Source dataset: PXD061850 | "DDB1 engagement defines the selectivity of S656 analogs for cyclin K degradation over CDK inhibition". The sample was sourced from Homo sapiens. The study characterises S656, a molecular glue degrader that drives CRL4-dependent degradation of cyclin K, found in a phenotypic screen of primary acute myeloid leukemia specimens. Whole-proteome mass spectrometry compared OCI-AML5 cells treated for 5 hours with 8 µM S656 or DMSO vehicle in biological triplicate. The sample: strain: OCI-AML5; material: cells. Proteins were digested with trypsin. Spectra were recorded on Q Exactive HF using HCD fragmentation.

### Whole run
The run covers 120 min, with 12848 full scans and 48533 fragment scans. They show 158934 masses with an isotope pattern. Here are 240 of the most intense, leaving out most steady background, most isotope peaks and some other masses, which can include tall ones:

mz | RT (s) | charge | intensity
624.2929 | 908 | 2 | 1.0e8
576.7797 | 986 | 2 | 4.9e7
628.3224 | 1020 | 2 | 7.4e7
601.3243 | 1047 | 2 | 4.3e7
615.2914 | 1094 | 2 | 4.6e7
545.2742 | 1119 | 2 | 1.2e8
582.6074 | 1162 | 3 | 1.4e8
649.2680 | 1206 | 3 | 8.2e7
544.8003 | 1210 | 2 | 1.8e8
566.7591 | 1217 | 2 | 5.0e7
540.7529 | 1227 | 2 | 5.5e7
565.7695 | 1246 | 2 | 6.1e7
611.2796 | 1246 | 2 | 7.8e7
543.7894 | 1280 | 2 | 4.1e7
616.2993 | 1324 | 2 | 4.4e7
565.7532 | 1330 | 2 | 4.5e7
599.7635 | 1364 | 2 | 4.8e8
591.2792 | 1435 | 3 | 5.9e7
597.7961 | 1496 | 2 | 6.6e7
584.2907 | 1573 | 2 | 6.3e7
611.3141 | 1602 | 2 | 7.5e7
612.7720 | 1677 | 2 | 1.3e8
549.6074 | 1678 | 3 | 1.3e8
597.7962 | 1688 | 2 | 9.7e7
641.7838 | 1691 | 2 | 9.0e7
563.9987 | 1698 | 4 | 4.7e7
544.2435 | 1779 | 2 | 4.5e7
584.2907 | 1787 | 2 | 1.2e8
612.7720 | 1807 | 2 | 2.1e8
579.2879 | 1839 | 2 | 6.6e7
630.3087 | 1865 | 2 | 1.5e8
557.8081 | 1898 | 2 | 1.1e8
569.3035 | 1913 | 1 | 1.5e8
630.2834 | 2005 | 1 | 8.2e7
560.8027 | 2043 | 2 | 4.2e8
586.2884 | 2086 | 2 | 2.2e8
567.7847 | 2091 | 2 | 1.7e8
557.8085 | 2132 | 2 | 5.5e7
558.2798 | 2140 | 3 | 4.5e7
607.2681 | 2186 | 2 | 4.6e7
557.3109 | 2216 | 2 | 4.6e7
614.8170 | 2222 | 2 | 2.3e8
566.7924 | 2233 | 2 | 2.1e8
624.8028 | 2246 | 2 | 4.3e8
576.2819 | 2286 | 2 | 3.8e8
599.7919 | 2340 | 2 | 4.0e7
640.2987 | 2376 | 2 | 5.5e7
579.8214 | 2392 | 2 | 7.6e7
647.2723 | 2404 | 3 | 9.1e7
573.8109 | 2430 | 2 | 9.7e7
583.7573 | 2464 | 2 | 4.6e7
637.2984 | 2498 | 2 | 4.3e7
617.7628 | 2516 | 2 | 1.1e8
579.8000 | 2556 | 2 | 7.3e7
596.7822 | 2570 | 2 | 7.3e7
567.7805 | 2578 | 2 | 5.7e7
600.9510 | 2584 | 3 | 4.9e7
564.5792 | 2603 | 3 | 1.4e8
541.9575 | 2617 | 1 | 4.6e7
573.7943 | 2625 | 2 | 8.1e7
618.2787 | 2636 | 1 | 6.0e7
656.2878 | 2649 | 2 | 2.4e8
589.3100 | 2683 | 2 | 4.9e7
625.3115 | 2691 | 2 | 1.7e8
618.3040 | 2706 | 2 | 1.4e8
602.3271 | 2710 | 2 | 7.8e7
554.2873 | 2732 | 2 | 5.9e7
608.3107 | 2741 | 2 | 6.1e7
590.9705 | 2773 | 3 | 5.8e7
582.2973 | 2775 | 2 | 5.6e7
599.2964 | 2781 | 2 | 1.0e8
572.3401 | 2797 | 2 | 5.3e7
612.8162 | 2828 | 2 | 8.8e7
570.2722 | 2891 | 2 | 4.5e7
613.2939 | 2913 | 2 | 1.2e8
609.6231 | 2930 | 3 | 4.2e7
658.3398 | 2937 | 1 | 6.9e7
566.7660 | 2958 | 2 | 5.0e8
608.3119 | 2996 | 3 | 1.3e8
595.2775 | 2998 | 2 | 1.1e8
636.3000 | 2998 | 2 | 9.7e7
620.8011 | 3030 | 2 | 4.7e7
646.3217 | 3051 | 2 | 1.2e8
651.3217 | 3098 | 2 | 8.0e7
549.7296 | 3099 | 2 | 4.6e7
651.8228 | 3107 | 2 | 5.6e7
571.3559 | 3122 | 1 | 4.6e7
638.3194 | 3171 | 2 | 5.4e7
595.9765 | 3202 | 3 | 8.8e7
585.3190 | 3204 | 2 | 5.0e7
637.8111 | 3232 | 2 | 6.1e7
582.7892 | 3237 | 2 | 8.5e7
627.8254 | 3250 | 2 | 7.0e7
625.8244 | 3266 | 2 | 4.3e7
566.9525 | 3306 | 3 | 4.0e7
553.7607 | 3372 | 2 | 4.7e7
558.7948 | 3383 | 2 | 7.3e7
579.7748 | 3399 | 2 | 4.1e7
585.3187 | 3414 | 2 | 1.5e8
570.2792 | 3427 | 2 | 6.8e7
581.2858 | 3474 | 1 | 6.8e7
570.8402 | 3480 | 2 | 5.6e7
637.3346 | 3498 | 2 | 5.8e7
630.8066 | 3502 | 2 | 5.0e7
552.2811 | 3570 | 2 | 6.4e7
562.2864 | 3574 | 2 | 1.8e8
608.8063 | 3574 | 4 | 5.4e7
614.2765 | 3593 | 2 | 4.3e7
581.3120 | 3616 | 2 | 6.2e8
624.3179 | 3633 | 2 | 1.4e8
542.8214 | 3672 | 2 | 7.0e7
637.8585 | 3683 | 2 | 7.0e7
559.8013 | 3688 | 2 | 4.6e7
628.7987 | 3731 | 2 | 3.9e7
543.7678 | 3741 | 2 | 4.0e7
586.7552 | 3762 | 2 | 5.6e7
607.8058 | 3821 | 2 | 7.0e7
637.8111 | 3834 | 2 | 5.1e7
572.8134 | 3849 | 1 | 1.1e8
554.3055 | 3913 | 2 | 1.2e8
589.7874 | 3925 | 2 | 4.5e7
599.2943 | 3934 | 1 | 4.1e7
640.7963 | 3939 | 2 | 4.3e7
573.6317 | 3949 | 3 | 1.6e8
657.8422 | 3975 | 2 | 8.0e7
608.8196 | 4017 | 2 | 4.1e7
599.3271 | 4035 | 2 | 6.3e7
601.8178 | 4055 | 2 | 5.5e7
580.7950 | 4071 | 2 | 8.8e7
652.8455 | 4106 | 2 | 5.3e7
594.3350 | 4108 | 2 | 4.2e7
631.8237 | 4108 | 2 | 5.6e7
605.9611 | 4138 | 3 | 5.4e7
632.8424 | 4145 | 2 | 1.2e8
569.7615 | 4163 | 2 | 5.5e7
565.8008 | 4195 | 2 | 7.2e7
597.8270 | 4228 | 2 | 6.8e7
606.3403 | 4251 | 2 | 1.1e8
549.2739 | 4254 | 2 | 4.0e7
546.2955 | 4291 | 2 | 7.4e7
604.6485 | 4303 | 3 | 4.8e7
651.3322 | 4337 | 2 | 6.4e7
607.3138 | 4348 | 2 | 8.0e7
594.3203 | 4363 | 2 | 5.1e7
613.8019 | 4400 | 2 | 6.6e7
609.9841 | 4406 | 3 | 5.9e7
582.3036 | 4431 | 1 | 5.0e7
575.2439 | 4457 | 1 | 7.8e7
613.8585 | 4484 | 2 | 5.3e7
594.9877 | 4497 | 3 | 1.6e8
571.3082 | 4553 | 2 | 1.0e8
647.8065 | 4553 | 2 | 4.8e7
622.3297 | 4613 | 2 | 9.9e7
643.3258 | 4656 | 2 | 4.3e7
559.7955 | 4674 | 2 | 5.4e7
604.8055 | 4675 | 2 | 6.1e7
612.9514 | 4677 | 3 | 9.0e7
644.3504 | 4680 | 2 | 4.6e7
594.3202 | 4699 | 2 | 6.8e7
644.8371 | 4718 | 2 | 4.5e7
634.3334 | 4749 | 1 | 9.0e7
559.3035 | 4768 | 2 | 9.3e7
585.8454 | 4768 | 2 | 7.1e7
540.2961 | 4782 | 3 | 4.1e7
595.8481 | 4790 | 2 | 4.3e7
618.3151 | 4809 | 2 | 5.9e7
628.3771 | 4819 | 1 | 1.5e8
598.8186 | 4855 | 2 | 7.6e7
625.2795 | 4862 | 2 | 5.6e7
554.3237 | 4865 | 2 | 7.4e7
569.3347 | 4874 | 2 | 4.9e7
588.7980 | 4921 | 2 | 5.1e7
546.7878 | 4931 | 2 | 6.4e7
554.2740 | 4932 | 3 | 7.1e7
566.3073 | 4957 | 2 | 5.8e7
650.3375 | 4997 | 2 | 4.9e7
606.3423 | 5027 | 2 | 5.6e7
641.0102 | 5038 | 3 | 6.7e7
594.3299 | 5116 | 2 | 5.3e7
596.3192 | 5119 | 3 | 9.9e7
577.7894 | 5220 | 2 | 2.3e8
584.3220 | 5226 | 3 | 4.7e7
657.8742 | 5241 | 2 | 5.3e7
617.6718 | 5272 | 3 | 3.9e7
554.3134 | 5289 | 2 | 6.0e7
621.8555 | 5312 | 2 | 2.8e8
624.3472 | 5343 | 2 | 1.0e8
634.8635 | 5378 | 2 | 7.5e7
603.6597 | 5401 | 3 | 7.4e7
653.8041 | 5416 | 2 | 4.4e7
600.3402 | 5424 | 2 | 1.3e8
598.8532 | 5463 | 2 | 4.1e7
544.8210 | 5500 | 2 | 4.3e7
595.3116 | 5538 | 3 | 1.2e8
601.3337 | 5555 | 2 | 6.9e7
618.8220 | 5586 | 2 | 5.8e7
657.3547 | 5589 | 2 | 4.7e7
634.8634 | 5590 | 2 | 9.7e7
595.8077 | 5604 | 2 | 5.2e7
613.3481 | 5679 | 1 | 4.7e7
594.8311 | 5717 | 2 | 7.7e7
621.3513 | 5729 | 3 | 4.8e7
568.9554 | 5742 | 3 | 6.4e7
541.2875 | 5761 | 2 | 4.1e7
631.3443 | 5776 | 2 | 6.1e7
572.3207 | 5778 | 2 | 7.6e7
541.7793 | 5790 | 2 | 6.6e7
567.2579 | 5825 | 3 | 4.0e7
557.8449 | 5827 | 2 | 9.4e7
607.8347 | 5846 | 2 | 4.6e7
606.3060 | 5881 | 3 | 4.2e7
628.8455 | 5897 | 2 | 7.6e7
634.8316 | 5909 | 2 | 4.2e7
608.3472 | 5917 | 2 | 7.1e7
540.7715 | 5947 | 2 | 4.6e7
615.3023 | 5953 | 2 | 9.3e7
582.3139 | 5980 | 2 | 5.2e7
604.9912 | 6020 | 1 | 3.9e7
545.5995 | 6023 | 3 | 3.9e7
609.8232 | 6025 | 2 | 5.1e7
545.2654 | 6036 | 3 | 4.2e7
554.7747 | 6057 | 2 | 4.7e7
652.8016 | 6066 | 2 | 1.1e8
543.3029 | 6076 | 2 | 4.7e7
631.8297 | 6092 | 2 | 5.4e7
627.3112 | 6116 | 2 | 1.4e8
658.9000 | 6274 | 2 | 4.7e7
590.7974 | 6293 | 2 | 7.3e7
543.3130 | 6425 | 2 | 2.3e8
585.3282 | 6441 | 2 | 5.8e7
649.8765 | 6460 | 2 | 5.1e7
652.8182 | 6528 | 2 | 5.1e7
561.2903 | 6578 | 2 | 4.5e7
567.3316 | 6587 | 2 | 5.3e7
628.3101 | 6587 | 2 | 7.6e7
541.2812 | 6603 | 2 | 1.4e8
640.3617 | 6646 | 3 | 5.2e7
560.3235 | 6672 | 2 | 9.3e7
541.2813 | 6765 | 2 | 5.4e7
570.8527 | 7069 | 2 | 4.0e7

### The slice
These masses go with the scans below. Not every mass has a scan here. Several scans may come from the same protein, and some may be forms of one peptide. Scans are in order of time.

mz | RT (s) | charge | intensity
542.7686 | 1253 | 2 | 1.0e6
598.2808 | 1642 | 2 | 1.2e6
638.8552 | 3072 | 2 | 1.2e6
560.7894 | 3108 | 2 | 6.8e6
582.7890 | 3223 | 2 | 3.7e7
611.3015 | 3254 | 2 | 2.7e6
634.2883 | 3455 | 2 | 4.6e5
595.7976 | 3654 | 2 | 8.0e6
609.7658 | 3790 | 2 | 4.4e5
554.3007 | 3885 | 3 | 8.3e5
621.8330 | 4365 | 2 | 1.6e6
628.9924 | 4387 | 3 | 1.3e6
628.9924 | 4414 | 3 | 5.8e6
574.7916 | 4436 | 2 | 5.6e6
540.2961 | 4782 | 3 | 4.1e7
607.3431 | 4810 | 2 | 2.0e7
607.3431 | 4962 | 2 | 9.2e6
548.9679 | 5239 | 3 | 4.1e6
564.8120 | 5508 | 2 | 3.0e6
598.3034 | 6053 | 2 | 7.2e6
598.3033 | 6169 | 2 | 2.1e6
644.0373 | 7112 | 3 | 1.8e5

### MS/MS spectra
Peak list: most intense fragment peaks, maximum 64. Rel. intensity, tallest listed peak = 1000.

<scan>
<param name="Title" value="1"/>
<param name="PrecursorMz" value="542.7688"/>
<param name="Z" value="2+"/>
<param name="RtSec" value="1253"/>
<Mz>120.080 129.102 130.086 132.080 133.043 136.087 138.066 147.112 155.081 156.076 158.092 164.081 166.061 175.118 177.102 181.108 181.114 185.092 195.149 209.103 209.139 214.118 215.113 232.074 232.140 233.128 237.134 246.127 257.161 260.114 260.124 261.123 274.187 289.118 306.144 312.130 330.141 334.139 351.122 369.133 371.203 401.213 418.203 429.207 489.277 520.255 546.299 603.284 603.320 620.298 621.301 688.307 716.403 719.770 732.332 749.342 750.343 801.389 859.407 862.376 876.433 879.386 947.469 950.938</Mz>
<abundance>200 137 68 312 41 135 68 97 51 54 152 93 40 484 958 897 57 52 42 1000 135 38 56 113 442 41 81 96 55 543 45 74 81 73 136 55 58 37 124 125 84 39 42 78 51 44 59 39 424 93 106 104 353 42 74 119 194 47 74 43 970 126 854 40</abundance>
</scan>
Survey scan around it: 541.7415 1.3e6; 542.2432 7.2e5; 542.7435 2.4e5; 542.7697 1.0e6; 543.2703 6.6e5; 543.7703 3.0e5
Peptide matches:
1. HAC(cam)IGGTNVR | 99%
Matched peaks:
209.103 b2+
876.433 y8+
181.108 a2+
947.469 y9+
175.118 y1+
603.320 y6+
716.403 y7+
158.092 y1-NH3+
369.133 b3+
351.122 b3-H2O+
232.074 internal AC(cam)
371.203 y3-NH3+
274.187 y2+
859.407 y8-NH3+
546.299 y5+
330.141 internal GGTN
257.161 y2-NH3+
489.277 y4+
133.043 imm C(cam)
214.118 internal NV

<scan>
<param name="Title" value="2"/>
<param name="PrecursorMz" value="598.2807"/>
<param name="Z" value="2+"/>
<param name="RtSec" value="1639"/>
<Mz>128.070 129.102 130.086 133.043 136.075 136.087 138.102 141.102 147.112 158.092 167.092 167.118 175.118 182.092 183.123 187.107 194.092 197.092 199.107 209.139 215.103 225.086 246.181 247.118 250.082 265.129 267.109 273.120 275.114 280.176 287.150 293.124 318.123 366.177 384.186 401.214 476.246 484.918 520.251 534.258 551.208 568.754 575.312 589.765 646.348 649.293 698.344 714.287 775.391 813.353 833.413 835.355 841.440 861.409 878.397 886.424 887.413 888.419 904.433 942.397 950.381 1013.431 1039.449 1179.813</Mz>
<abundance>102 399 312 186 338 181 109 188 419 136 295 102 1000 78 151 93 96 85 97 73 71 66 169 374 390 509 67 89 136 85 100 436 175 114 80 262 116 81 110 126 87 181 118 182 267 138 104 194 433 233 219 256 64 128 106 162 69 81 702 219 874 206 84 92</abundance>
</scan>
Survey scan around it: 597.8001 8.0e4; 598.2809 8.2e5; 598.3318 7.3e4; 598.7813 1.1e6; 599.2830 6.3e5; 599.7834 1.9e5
Peptide matches:
1. (+26)-RAEVDTYC(cam)R | 90%
2. FRTDEADDVK | 5%
Matched peaks (top candidate):
175.118 y1+
136.075 imm Y
813.353 y6+
942.397 y7+
833.413 a7+
1013.431 y8+
714.287 y5+
133.043 imm C(cam)
589.765 parent-NH3++
318.123 y2-NH3+
183.123 b1+
158.092 y1-NH3+
861.409 b7+
366.177 b3-NH3+
698.344 b6+

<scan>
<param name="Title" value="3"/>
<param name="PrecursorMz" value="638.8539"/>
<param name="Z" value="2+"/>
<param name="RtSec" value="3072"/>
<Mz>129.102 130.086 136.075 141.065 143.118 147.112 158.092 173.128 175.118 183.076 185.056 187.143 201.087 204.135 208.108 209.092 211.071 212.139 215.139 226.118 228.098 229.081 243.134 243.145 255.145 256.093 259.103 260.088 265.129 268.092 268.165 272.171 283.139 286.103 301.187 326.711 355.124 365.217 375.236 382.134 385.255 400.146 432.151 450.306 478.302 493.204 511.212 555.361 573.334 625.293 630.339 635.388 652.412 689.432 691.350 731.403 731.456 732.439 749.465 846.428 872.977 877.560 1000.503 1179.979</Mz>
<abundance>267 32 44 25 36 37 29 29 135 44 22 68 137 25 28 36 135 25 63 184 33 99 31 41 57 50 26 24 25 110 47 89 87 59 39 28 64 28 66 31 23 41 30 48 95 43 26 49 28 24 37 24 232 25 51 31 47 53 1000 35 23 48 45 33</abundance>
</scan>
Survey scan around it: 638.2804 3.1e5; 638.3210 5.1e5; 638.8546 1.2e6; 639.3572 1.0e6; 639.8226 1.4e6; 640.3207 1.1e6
Peptide matches:
1. (+26)-DSGNKPPGLLPR | 90%
Matched peaks:
749.465 y7+
652.412 y6+
201.087 a2+
211.071 b2-H2O+
175.118 y1+
268.092 b3-H2O+
229.081 b2+
478.302 internal PPGLL
272.171 y2+
375.236 y7++
286.103 b3+
255.145 y2-NH3+
732.439 y7-NH3+
555.361 y5+
877.560 y8+
268.165 internal PGL
400.146 b4+
243.145 internal NK
630.339 parent-NH3++
382.134 b4-H2O+
158.092 y1-NH3+
365.217 internal PPGL
326.711 y6++
259.103 internal SGN
511.212 b5-NH3+
625.293 b6+
635.388 y6-NH3+
385.255 y3+

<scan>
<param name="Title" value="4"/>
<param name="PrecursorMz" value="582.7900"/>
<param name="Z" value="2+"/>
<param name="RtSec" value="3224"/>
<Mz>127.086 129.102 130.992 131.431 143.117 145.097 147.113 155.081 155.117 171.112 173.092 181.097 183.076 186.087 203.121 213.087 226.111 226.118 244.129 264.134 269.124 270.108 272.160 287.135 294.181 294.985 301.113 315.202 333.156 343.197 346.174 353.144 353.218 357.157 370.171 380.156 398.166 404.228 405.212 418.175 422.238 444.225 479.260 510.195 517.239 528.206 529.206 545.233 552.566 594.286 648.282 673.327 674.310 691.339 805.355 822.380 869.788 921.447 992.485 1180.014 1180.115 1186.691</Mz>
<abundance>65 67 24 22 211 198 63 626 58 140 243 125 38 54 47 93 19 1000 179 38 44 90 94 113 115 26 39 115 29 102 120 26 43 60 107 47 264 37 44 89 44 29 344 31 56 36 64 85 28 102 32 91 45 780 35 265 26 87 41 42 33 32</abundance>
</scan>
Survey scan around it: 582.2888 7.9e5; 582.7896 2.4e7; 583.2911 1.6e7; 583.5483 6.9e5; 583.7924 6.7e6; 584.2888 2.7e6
Peptide matches:
1. ATAVMPDGQFK | 99%
Matched peaks:
226.118 b3-H2O+
691.339 y6+
155.081 b2-H2O+
479.260 y4+
822.380 y7+
398.166 internal PDGQ
173.092 b2+
143.117 internal AV-CO
145.097 a2+
244.129 b3+
171.112 internal AV
346.174 y6++
315.202 a4+
294.181 y2+
594.286 y5+
343.197 b4+
272.160 internal TAV
213.087 internal PD
673.327 y6-H2O+
270.108 internal PDG
921.447 y8+
545.233 internal PDGQF
129.102 y1-H2O+
147.113 y1+
186.087 internal GQ
674.310 y6-NH3+
405.212 y3-NH3+
422.238 y3+
992.485 y9+
301.113 internal DGQ
404.228 y3-H2O+
805.355 y7-NH3+
333.156 internal GQF

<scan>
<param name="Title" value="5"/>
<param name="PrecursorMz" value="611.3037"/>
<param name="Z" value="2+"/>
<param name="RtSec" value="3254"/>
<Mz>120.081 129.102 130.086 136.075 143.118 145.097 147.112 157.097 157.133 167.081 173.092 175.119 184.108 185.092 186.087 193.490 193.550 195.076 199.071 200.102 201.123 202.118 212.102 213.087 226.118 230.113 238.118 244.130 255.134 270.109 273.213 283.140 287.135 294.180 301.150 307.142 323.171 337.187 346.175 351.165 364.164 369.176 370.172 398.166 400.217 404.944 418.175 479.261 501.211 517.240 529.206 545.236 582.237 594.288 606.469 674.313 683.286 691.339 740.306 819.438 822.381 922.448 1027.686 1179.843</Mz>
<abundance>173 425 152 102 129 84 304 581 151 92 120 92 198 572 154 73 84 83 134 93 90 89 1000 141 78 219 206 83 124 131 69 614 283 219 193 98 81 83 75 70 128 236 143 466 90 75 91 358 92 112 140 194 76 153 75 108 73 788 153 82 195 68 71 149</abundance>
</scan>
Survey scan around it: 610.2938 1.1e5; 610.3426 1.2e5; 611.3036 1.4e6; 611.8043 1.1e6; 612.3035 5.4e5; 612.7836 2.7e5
Peptide matches:
1. (cam)-ATAVMPDGQFK | 40%
Matched peaks:
212.102 b2-H2O+
691.339 y6+
283.140 b3-H2O+
398.166 internal PDGQ
129.102 y1-H2O+
479.261 y4+
147.112 y1+
230.113 b2+
294.180 y2+
822.381 y7+
545.236 internal PDGQF
301.150 b3+
120.081 imm F
594.288 y5+
130.086 y1-NH3+
270.109 internal PDG
674.313 y6-NH3+
400.217 b4+
202.118 a2+
346.175 y6++

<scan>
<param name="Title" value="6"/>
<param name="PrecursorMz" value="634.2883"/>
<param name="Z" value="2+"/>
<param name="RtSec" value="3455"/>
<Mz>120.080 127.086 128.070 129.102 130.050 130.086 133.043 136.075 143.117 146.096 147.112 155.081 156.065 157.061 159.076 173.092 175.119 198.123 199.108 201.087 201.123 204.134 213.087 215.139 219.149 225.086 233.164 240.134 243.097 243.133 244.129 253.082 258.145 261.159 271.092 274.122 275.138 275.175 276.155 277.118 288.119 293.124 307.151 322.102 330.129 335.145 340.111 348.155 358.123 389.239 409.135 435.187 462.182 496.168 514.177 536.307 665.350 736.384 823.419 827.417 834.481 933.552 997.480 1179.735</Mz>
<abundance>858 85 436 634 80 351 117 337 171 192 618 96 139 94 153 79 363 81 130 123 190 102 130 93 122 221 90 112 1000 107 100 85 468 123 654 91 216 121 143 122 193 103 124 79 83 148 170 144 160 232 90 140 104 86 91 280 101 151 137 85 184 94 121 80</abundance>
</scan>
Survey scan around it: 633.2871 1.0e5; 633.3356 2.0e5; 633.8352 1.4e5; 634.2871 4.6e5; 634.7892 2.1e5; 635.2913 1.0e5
Peptide matches:
1. (+26)-EDSSSAEFLEK | 90%
Matched peaks:
243.097 a2+
120.080 imm F
271.092 b2+
129.102 y1-H2O+
147.112 y1+
258.145 y2-H2O+
128.070 a1+
130.086 y1-NH3+
536.307 y4+
389.239 y3+
288.119 internal SAE
340.111 b3-H2O+
358.123 b3+
159.076 internal SA
736.384 y6+
348.155 internal AEF
276.155 y2+
435.187 internal SAEF
156.065 b1+
823.419 y7+
261.159 internal FL
201.087 internal AE
277.118 internal EF
997.480 y9+
243.133 internal LE
665.350 y5+
215.139 internal LE-CO
514.177 b5-H2O+
233.164 internal FL-CO
253.082 b2-H2O+
330.129 a3+
173.092 internal AE-CO

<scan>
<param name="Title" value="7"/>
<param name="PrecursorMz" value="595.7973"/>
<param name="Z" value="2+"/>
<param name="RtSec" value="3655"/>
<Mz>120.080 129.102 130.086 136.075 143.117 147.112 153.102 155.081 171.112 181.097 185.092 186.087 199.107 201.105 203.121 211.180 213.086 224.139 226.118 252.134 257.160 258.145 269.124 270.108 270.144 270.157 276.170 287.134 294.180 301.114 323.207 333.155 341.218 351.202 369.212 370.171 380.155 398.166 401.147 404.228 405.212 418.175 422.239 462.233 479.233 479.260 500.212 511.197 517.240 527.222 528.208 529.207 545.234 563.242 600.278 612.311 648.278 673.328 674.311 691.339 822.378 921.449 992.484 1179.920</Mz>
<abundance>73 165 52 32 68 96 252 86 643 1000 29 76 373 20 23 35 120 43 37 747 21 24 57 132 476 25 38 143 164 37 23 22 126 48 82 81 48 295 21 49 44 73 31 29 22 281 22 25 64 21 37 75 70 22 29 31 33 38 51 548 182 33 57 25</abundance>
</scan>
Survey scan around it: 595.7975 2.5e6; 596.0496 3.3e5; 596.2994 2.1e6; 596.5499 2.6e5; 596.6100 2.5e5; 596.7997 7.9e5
Compared with scan 4, this peptide measures about 26.01 Da heavier. The peaks in common include that scan's y1+, y2+, y3+, y4+, y6+, y7+, y8+ and y9+. Shifted by that mass: scan 4's b2+ to 199.107, b3+ to 270.144, b4+ to 369.212.
Peptide matches:
1. (+26)-ATAVMPDGQFK | 90%
Matched peaks:
181.097 b2-H2O+
252.134 b3-H2O+
171.112 a2+
691.339 y6+
270.144 b3+
199.107 b2+
398.166 internal PDGQ
479.260 y4+
822.378 y7+
129.102 y1-H2O+
294.180 y2+
270.108 internal PDG
341.218 a4+
213.086 internal PD
147.112 y1+
369.212 b4+
186.087 internal GQ
120.080 imm F
545.234 internal PDGQF
992.484 y9+
130.086 y1-NH3+
674.311 y6-NH3+
404.228 y3-H2O+
351.202 b4-H2O+
405.212 y3-NH3+
673.328 y6-H2O+
276.170 y2-H2O+
301.114 internal DGQ
921.449 y8+
422.239 y3+
185.092 internal PD-CO
462.233 y4-NH3+
333.155 internal GQF
401.147 internal MPDG

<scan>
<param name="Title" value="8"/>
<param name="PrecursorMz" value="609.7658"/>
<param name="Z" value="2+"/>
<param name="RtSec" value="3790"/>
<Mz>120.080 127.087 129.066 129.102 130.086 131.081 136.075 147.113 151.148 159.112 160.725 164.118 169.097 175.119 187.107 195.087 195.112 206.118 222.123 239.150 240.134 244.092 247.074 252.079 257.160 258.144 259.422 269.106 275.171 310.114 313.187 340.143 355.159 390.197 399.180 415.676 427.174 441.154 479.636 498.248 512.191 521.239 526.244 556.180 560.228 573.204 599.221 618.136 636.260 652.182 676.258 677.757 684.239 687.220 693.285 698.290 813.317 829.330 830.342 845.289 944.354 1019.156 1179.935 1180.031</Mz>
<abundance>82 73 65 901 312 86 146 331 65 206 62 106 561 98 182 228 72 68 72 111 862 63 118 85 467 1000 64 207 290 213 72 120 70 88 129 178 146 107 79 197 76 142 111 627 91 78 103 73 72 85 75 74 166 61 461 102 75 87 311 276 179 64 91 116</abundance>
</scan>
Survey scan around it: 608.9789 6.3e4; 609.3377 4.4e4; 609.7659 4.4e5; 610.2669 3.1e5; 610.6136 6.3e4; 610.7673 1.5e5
Peptide matches:
1. VSAMHGDMDQK | 99%
Matched peaks:
258.144 b3+
129.102 y1-H2O+
240.134 b3-H2O+
169.097 b2-H2O+
257.160 y2-H2O+
693.285 y6+
147.113 y1+
130.086 y1-NH3+
830.342 y7+
275.171 y2+
195.087 internal HG
310.114 internal HGD
269.106 internal MH
159.112 a2+
498.248 a5+
187.107 b2+
944.354 b9+
415.676 y7++
427.174 internal SAMH
521.239 y4+
340.143 internal AMH
247.074 internal DM
526.244 b5+
441.154 internal MHGD
698.290 b7+
560.228 y10++
390.197 y3+
829.330 b8+
676.258 y6-NH3+
813.317 y7-NH3+
636.260 y5+
244.092 internal DQ

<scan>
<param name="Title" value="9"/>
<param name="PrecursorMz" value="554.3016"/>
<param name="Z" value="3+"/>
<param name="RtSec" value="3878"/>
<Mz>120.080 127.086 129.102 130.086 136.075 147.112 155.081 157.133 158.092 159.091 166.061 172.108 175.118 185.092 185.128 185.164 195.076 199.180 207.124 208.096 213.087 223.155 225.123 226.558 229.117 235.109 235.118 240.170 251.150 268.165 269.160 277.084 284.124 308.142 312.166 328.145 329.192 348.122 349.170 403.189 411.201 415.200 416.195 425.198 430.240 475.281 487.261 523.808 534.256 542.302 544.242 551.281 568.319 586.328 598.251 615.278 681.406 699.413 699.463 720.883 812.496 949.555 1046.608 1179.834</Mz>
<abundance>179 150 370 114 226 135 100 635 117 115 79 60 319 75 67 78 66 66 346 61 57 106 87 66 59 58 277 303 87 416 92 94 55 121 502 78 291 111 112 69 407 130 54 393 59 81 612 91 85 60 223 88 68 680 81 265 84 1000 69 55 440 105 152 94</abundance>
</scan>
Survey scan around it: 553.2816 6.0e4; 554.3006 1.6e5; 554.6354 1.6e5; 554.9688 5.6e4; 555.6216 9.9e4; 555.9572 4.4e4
Peptide matches:
1. (+26)-LQM(ox)EAPHIIVGTPGR | 90%
Matched peaks:
699.413 y7+
586.328 y6+
487.261 y5+
312.166 y3-NH3+
812.496 y8+
268.165 b2+
425.198 b7++
207.124 internal PH-CO
175.118 y1+
240.170 a2+
329.192 y3+
235.118 internal PH
615.278 b5+
544.242 b4+
1046.608 y10+
127.086 internal PG-CO
415.200 b3+
158.092 y1-NH3+
348.122 internal M(ox)EA
223.155 internal HI-CO
949.555 y9+
155.081 internal PG
277.084 internal M(ox)E
523.808 y10++
551.281 b5-CH4SO+
251.150 internal HI
681.406 y7-H2O+
598.251 b5-NH3+
475.281 y9++
568.319 y6-H2O+
430.240 y4+
416.195 b7-H2O++

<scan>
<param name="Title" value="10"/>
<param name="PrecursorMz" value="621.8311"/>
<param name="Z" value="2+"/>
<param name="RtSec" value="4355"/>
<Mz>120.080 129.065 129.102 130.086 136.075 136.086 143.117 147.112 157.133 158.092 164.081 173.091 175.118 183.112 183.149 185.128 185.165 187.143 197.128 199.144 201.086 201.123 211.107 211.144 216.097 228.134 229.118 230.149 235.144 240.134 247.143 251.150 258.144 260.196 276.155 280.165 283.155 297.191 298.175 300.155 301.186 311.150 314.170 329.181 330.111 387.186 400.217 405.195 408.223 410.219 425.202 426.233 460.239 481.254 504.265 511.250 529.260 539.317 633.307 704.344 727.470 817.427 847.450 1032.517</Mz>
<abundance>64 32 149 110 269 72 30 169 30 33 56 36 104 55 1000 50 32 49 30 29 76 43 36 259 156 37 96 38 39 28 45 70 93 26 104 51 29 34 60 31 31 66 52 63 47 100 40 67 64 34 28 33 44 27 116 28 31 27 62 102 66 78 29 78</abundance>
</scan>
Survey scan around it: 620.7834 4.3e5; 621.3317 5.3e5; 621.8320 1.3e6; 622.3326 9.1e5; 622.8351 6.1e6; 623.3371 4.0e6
Peptide matches:
1. (+26)-ALSQLAEVEEK | 85%
Matched peaks:
183.149 a2+
211.144 b2+
147.112 y1+
216.097 internal SQ
129.102 y1-H2O+
504.265 y4+
130.086 y1-NH3+
276.155 y2+
704.344 y6+
387.186 y3-H2O+
229.118 internal EV
258.144 y2-H2O+
1032.517 y9+
817.427 y7+
201.086 internal AE
405.195 y3+
408.223 b4-H2O+
329.181 internal LSQ
633.307 y5+
298.175 b3+
183.112 internal LS-H2O
314.170 internal LAE
280.165 b3-H2O+
185.128 internal LA
201.123 internal LS
400.217 internal SQLA
211.107 internal EV-H2O
173.091 internal AE-CO
426.233 b4+
300.155 internal AEV
157.133 internal LA-CO
539.317 b5+

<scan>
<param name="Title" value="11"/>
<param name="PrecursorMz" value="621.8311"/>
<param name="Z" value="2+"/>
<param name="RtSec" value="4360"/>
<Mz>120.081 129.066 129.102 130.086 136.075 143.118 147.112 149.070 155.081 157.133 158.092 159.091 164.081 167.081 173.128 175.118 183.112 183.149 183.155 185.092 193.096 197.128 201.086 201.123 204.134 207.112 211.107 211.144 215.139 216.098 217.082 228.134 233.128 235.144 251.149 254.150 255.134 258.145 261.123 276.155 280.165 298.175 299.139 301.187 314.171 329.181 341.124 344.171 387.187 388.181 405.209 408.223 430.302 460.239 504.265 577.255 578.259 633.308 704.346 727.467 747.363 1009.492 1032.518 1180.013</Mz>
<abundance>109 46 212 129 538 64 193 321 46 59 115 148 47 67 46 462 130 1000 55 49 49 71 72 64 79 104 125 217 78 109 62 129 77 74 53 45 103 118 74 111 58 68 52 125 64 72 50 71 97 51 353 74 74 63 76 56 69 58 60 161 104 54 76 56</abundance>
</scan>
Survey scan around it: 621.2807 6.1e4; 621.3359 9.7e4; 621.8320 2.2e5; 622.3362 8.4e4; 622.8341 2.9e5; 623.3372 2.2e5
Same precursor as scan 10 and at about the same time. Recurring here: that scan's b2+, b3+, y1+, y2+, y4+, y5+, y6+ and y9+.
Peptide matches:
1. (+26)-ALSQLAEVEEK | 85%
Matched peaks:
183.149 a2+
211.144 b2+
129.102 y1-H2O+
147.112 y1+
130.086 y1-NH3+
258.145 y2-H2O+
276.155 y2+
387.187 y3-H2O+
1032.518 y9+
504.265 y4+
408.223 b4-H2O+
329.181 internal LSQ
298.175 b3+
314.171 internal LAE
704.346 y6+
280.165 b3-H2O+
633.308 y5+

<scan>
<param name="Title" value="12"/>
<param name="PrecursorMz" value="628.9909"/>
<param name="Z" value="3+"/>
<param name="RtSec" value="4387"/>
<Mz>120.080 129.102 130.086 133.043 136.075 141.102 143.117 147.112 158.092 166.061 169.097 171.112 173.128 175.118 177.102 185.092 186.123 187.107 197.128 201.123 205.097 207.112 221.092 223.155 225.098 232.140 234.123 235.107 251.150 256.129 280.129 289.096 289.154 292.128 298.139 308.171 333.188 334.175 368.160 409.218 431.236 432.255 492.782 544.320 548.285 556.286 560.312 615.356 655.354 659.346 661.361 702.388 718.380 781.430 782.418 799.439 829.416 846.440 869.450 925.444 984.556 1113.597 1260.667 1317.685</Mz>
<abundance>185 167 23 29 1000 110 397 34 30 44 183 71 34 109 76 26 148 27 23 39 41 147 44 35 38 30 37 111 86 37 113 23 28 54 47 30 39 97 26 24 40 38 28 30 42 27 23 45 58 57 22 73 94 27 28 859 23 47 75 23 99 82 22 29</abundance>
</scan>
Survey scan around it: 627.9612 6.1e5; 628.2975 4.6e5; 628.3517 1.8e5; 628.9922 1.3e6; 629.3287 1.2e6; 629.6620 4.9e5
Peptide matches:
1. GIYAYGFEK(cam)PSAIQQR | 90%
Matched peaks:
136.075 imm Y
799.439 y7+
143.117 a2+
120.080 imm F
207.112 internal YA-CO
235.107 internal YA
175.118 y1+
984.556 y8+
334.175 b3+
1113.597 y9+
177.102 internal GF-CO
702.388 y6+
171.112 b2+
659.346 y11++
292.128 internal AYG
615.356 y5+
221.092 internal YG
205.097 internal GF
431.236 y3+
256.129 internal PSA
158.092 y1-NH3+
544.320 y4+
1317.685 y11+
782.418 y7-NH3+
492.782 y8++
781.430 y7-H2O+
185.092 internal PS
368.160 internal YGF
1260.667 y10+

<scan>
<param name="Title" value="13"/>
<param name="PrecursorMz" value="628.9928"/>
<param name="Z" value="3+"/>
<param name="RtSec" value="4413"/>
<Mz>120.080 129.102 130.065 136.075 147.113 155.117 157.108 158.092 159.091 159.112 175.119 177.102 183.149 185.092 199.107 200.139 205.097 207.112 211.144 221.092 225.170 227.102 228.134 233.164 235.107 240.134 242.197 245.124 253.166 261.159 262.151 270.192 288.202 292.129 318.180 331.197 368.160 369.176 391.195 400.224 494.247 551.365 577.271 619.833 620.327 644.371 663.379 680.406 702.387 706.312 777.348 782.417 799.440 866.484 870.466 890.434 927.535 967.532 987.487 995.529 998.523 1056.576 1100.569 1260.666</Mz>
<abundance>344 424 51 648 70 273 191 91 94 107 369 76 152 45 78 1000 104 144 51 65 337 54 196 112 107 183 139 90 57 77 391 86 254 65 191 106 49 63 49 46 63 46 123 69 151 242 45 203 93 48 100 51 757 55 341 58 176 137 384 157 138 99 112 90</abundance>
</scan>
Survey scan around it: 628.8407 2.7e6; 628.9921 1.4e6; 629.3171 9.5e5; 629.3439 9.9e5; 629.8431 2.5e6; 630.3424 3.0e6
Same precursor as scan 12 and at about the same time. A modification may sit on another residue here, which would move the fragments between the two sites. The peaks in common include that scan's y1+, y6+ and y7+.
Peptide matches:
1. (cam)-GIYAYGFEKPSAIQQR | 70%
Matched peaks:
200.139 a2+
799.440 y7+
136.075 imm Y
175.119 y1+
120.080 imm F
228.134 b2+
157.108 y1-H2O+
927.535 y8+
1056.576 y9+
702.387 y6+
158.092 y1-NH3+
1260.666 y11+
292.129 internal AYG
782.417 y7-NH3+
368.160 internal YGF
391.195 b3+
400.224 y7++

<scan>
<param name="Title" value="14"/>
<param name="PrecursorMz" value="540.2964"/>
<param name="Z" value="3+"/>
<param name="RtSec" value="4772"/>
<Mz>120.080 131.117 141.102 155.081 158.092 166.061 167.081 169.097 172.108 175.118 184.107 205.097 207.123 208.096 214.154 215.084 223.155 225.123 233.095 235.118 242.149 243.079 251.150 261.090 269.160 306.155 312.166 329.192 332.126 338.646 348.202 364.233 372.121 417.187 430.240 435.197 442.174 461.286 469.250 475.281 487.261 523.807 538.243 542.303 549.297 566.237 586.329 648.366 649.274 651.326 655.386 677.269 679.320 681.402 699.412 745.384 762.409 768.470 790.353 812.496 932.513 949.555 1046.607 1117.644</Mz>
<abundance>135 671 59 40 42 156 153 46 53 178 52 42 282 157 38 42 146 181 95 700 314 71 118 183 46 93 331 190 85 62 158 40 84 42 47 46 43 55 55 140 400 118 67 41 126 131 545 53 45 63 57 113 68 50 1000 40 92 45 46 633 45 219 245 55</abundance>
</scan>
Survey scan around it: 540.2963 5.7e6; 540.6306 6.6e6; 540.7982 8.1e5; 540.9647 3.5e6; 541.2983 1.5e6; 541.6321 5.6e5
Against scan 9, this peptide measures about 42.02 Da lighter. Shared peaks include scan 9's y5+, y6+, y7+, y8+, y9+, y9++, y10+ and y10++.
Peptide matches:
1. LQMEAPHIIVGTPGR | 99%
Matched peaks:
699.412 y7+
235.118 internal PH
812.496 y8+
586.329 y6+
487.261 y5+
312.166 y3-NH3+
242.149 b2+
207.123 internal PH-CO
1046.607 y10+
949.555 y9+
329.192 y3+
261.090 internal ME
225.123 b2-NH3+
175.118 y1+
348.202 internal PHI
223.155 internal HI-CO
475.281 y9++
523.807 y10++
251.150 internal HI
233.095 internal ME-CO
306.155 internal APH
332.126 internal MEA
243.079 internal ME-H2O
141.102 internal AP-CO
461.286 internal PHII
1117.644 y11+
469.250 y5-H2O+
681.402 y7-H2O+
430.240 y4+
169.097 internal AP
435.197 internal EAPH
790.353 b7-NH3+
158.092 y1-NH3+
364.233 internal HII
155.081 internal PG
214.154 a2+

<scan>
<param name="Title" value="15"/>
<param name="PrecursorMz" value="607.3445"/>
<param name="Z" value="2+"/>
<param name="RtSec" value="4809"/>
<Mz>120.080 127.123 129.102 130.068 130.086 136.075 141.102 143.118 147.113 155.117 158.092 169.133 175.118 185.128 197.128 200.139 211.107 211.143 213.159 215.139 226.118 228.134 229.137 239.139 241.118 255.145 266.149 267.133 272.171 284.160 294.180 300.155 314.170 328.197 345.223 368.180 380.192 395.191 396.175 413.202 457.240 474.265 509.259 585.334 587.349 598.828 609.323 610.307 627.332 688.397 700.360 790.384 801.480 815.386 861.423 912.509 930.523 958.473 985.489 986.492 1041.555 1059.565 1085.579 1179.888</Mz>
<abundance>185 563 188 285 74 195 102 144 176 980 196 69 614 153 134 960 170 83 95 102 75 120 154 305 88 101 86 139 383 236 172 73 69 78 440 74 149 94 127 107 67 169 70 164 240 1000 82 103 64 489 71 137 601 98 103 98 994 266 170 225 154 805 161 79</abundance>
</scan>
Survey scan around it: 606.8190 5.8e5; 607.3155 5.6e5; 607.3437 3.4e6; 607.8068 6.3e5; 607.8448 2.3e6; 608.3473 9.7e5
Peptide matches:
1. (+26)-KEELTLEGIR | 90%
Matched peaks:
598.828 parent-NH3++
930.523 y8+
155.117 b1+
1059.565 y9+
175.118 y1+
801.480 y7+
127.123 a1+
688.397 y6+
345.223 y3+
587.349 y5+
284.160 b2+
158.092 y1-NH3+
294.180 y5++
474.265 y4+
1041.555 y9-H2O+
267.133 b2-NH3+
197.128 internal LT-H2O
396.175 b3-NH3+
413.202 b3+
610.307 b5-NH3+
215.139 internal LT
912.509 y8-H2O+
395.191 b3-H2O+
266.149 b2-H2O+
609.323 b5-H2O+
328.197 y3-NH3+
300.155 internal LEG
509.259 b4-NH3+
314.170 b5++
457.240 y4-NH3+
627.332 b5+

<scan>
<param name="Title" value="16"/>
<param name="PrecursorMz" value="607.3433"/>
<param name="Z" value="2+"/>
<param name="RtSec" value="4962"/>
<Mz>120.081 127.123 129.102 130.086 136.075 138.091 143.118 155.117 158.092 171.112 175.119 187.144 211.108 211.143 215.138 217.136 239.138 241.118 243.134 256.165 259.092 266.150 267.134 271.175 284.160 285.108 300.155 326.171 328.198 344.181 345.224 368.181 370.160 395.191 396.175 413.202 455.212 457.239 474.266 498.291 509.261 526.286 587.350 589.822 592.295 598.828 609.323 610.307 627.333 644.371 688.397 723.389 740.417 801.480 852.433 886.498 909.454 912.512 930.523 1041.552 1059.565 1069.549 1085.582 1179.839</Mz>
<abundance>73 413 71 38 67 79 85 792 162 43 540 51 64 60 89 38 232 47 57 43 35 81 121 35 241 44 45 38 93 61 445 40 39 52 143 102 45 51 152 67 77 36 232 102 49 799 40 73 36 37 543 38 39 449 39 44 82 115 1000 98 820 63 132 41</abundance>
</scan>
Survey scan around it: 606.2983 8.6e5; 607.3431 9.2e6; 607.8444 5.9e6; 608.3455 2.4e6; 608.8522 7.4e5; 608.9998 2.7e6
The same precursor as scan 15, but 3 min later. The peaks in common include scan 15's y1+, y3+, y4+, y5+, y6+, y7+, y8+ and y9+.
Peptide matches:
1. (+26)-KEELTLEGIR | 90%
Matched peaks:
930.523 y8+
1059.565 y9+
598.828 parent-NH3++
155.117 b1+
688.397 y6+
175.119 y1+
801.480 y7+
345.224 y3+
127.123 a1+
284.160 b2+
587.350 y5+
158.092 y1-NH3+
474.266 y4+
396.175 b3-NH3+
267.134 b2-NH3+
912.512 y8-H2O+
413.202 b3+
1041.552 y9-H2O+
328.198 y3-NH3+
215.138 internal LT
143.118 internal GI-CO
909.454 b8-NH3+
266.150 b2-H2O+
509.261 b4-NH3+
610.307 b5-NH3+
498.291 a4+
344.181 internal ELT
243.134 internal EL
395.191 b3-H2O+
187.144 internal LT-CO
457.239 y4-NH3+
300.155 internal LEG
256.165 a2+
171.112 internal GI
609.323 b5-H2O+
852.433 b7-NH3+
740.417 b6+
326.171 internal ELT-H2O
723.389 b6-NH3+
526.286 b4+
627.333 b5+
271.175 y2-NH3+
259.092 internal EE

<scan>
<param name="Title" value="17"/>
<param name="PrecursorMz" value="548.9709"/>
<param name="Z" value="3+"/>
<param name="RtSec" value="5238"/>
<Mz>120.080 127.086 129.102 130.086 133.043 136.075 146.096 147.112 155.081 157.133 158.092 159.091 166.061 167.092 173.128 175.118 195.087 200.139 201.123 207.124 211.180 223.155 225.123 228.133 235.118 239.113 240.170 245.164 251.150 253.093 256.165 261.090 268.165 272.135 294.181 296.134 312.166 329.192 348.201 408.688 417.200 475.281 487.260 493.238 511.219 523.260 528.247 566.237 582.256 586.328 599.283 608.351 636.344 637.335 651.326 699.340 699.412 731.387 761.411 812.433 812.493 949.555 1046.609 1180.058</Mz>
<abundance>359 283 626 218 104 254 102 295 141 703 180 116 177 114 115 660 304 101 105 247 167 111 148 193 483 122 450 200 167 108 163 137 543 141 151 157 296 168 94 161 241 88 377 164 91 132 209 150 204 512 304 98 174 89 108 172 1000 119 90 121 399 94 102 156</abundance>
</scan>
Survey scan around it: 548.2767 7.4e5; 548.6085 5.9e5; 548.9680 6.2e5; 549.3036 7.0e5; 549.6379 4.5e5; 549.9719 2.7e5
Against scan 9, this peptide measures about 15.99 Da lighter. Shared peaks include that scan's y3+, y5+, y6+, y7+, y8+, y9+, y9++ and y10+. Shifted by that mass, divided by the ion's charge: scan 9's b4+ to 528.247, b5+ to 599.283, b7++ to 417.200.
Peptide matches:
1. (+26)-LQMEAPHIIVGTPGR | 90%
Matched peaks:
699.412 y7+
175.118 y1+
268.165 b2+
586.328 y6+
235.118 internal PH
240.170 a2+
812.493 y8+
487.260 y5+
599.283 b5+
312.166 y3-NH3+
127.086 internal PG-CO
207.124 internal PH-CO
417.200 b7++
528.247 b4+
582.256 b5-NH3+
158.092 y1-NH3+
329.192 y3+
251.150 internal HI
408.688 b7-NH3++
155.081 internal PG
261.090 internal ME
223.155 internal HI-CO
1046.609 y10+
348.201 internal PHI
949.555 y9+
511.219 b4-NH3+
475.281 y9++

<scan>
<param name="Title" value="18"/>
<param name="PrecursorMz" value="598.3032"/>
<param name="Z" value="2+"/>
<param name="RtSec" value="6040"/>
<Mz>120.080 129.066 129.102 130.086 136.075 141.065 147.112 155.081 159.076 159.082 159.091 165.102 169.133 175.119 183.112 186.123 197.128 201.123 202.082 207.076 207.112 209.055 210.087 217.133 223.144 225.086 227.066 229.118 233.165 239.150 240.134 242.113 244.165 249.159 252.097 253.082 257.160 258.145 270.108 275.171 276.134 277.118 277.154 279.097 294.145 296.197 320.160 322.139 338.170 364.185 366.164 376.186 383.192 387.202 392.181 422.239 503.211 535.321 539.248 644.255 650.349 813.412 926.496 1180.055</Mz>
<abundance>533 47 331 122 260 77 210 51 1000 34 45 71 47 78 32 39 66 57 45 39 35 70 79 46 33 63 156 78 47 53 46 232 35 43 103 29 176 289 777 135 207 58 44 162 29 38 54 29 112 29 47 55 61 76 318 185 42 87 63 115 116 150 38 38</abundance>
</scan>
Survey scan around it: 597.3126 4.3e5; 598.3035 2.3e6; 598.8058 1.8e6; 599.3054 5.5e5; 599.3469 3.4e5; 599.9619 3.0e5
Peptide matches:
1. (+26)-DQIYDIFQK | 75%
Matched peaks:
270.108 b2+
120.080 imm F
129.102 y1-H2O+
392.181 internal IYD
258.145 y2-NH3+
136.075 imm Y
242.113 a2+
147.112 y1+
276.134 internal FQ
422.239 y3+
257.160 y2-H2O+
279.097 internal YD
813.412 y6+
275.171 y2+
130.086 y1-NH3+
650.349 y5+
644.255 b5-NH3+
252.097 b2-H2O+
535.321 y4+
229.118 internal DI
539.248 internal YDIF
383.192 b3+
201.123 internal DI-CO
376.186 internal DIF
366.164 b3-NH3+
277.154 internal IY
249.159 internal IY-CO
926.496 y7+
253.082 b2-NH3+

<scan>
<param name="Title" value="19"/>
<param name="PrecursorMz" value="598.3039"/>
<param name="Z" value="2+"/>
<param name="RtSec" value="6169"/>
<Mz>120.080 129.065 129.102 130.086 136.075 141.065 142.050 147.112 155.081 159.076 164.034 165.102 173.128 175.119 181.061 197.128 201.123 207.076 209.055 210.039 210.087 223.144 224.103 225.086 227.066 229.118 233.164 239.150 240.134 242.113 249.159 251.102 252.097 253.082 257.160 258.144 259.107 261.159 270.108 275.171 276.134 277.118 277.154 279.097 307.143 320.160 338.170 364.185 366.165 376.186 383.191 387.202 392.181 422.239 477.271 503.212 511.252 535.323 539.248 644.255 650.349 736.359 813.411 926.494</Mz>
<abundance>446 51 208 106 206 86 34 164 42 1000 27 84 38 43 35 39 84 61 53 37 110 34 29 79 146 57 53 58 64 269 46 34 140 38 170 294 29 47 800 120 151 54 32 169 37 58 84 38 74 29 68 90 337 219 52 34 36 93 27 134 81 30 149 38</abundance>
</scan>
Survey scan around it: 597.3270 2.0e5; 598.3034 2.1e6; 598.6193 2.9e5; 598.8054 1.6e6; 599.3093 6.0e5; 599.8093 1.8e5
Peptide matches:
1. (+26)-DQIYDIFQK | 80%
Matched peaks:
270.108 b2+
120.080 imm F
392.181 internal IYD
258.144 y2-NH3+
242.113 a2+
422.239 y3+
129.102 y1-H2O+
136.075 imm Y
257.160 y2-H2O+
279.097 internal YD
147.112 y1+
276.134 internal FQ
813.411 y6+
252.097 b2-H2O+
644.255 b5-NH3+
275.171 y2+
130.086 y1-NH3+
535.323 y4+
201.123 internal DI-CO
650.349 y5+
366.165 b3-NH3+
383.191 b3+
229.118 internal DI
233.164 internal IF-CO
261.159 internal IF
249.159 internal IY-CO
253.082 b2-NH3+
926.494 y7+
142.050 b1+
251.102 internal YD-CO
277.154 internal IY
376.186 internal DIF
539.248 internal YDIF

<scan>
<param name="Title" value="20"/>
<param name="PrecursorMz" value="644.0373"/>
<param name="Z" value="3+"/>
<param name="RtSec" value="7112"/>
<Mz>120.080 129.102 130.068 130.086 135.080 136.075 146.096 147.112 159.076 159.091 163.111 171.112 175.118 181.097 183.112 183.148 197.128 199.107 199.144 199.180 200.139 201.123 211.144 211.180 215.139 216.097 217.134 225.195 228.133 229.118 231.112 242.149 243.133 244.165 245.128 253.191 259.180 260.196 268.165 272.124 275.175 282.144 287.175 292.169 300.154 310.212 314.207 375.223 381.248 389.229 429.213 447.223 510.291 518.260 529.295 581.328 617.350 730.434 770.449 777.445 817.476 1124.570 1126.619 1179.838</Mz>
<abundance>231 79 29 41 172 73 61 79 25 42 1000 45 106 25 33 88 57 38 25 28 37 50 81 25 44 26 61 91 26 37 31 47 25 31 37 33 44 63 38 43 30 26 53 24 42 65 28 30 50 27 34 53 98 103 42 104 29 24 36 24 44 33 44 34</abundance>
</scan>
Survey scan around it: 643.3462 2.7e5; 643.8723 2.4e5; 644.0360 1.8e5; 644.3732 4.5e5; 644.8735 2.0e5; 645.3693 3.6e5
Peptide matches:
1. (+26)-TATFAISILQQIELDLK | 90%
Matched peaks:
120.080 imm F
518.260 b5+
147.112 y1+
129.102 y1-H2O+
260.196 y2+
447.223 b4+
171.112 a2+
300.154 b3+
130.086 y1-NH3+
199.107 b2+
429.213 b4-H2O+
375.223 y3+
617.350 y5+
314.207 internal ISI
282.144 b3-H2O+
181.097 b2-H2O+
730.434 y6+

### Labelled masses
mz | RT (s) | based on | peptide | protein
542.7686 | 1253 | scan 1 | HAC(cam)IGGTNVR | EIF4A1 (or a close relative)
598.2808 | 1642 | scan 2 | (+26)-RAEVDTYC(cam)R | HLA-DRB4
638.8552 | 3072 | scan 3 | (+26)-DSGNKPPGLLPR | GSTK1
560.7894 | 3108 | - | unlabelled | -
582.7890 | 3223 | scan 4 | ATAVMPDGQFK | PRDX1
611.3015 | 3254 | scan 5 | (cam)-ATAVMPDGQFK (only a guess) | PRDX1, if the peptide is right
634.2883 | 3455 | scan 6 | (+26)-EDSSSAEFLEK | SNX1
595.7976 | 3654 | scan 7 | (+26)-ATAVMPDGQFK | PRDX1
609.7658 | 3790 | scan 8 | VSAMHGDMDQK | EIF4A1
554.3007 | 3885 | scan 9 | (+26)-LQM(ox)EAPHIIVGTPGR | EIF4A1
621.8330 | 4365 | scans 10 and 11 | (+26)-ALSQLAEVEEK | SNX1 (or a close relative)
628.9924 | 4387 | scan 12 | GIYAYGFEK(cam)PSAIQQR | EIF4A1 (or a close relative)
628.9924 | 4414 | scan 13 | (cam)-GIYAYGFEKPSAIQQR (uncertain) | EIF4A1 (or a close relative), if the peptide is right
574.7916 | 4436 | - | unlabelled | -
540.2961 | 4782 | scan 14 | LQMEAPHIIVGTPGR | EIF4A1
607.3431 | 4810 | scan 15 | (+26)-KEELTLEGIR | EIF4A1
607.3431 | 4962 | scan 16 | (+26)-KEELTLEGIR | EIF4A1
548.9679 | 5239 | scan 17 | (+26)-LQMEAPHIIVGTPGR | EIF4A1
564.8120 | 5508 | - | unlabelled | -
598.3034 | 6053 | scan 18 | (+26)-DQIYDIFQK (uncertain) | EIF4A1, if the peptide is right
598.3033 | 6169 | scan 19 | (+26)-DQIYDIFQK (uncertain) | EIF4A1, if the peptide is right
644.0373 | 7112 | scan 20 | (+26)-TATFAISILQQIELDLK | EIF4A1

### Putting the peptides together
- Scans 1, 8, 9, 12, 14, 15, 16, 17 and 20: 6 peptides of Eukaryotic initiation factor 4A-I (EIF4A1, P60842). These scans cover residues 46-61, 83-99, 132-141, 147-161, 238-247 and 299-309 of its 406 residues. 2 of the peptides could also come from a close relative. Scans 13, 18 and 19 may belong here too.
- Scans 6, 10 and 11: 2 peptides of Sorting nexin-1 (SNX1, Q13596). These scans cover residues 227-237 and 366-376 of its 522 residues. 1 of the peptides could also come from a close relative.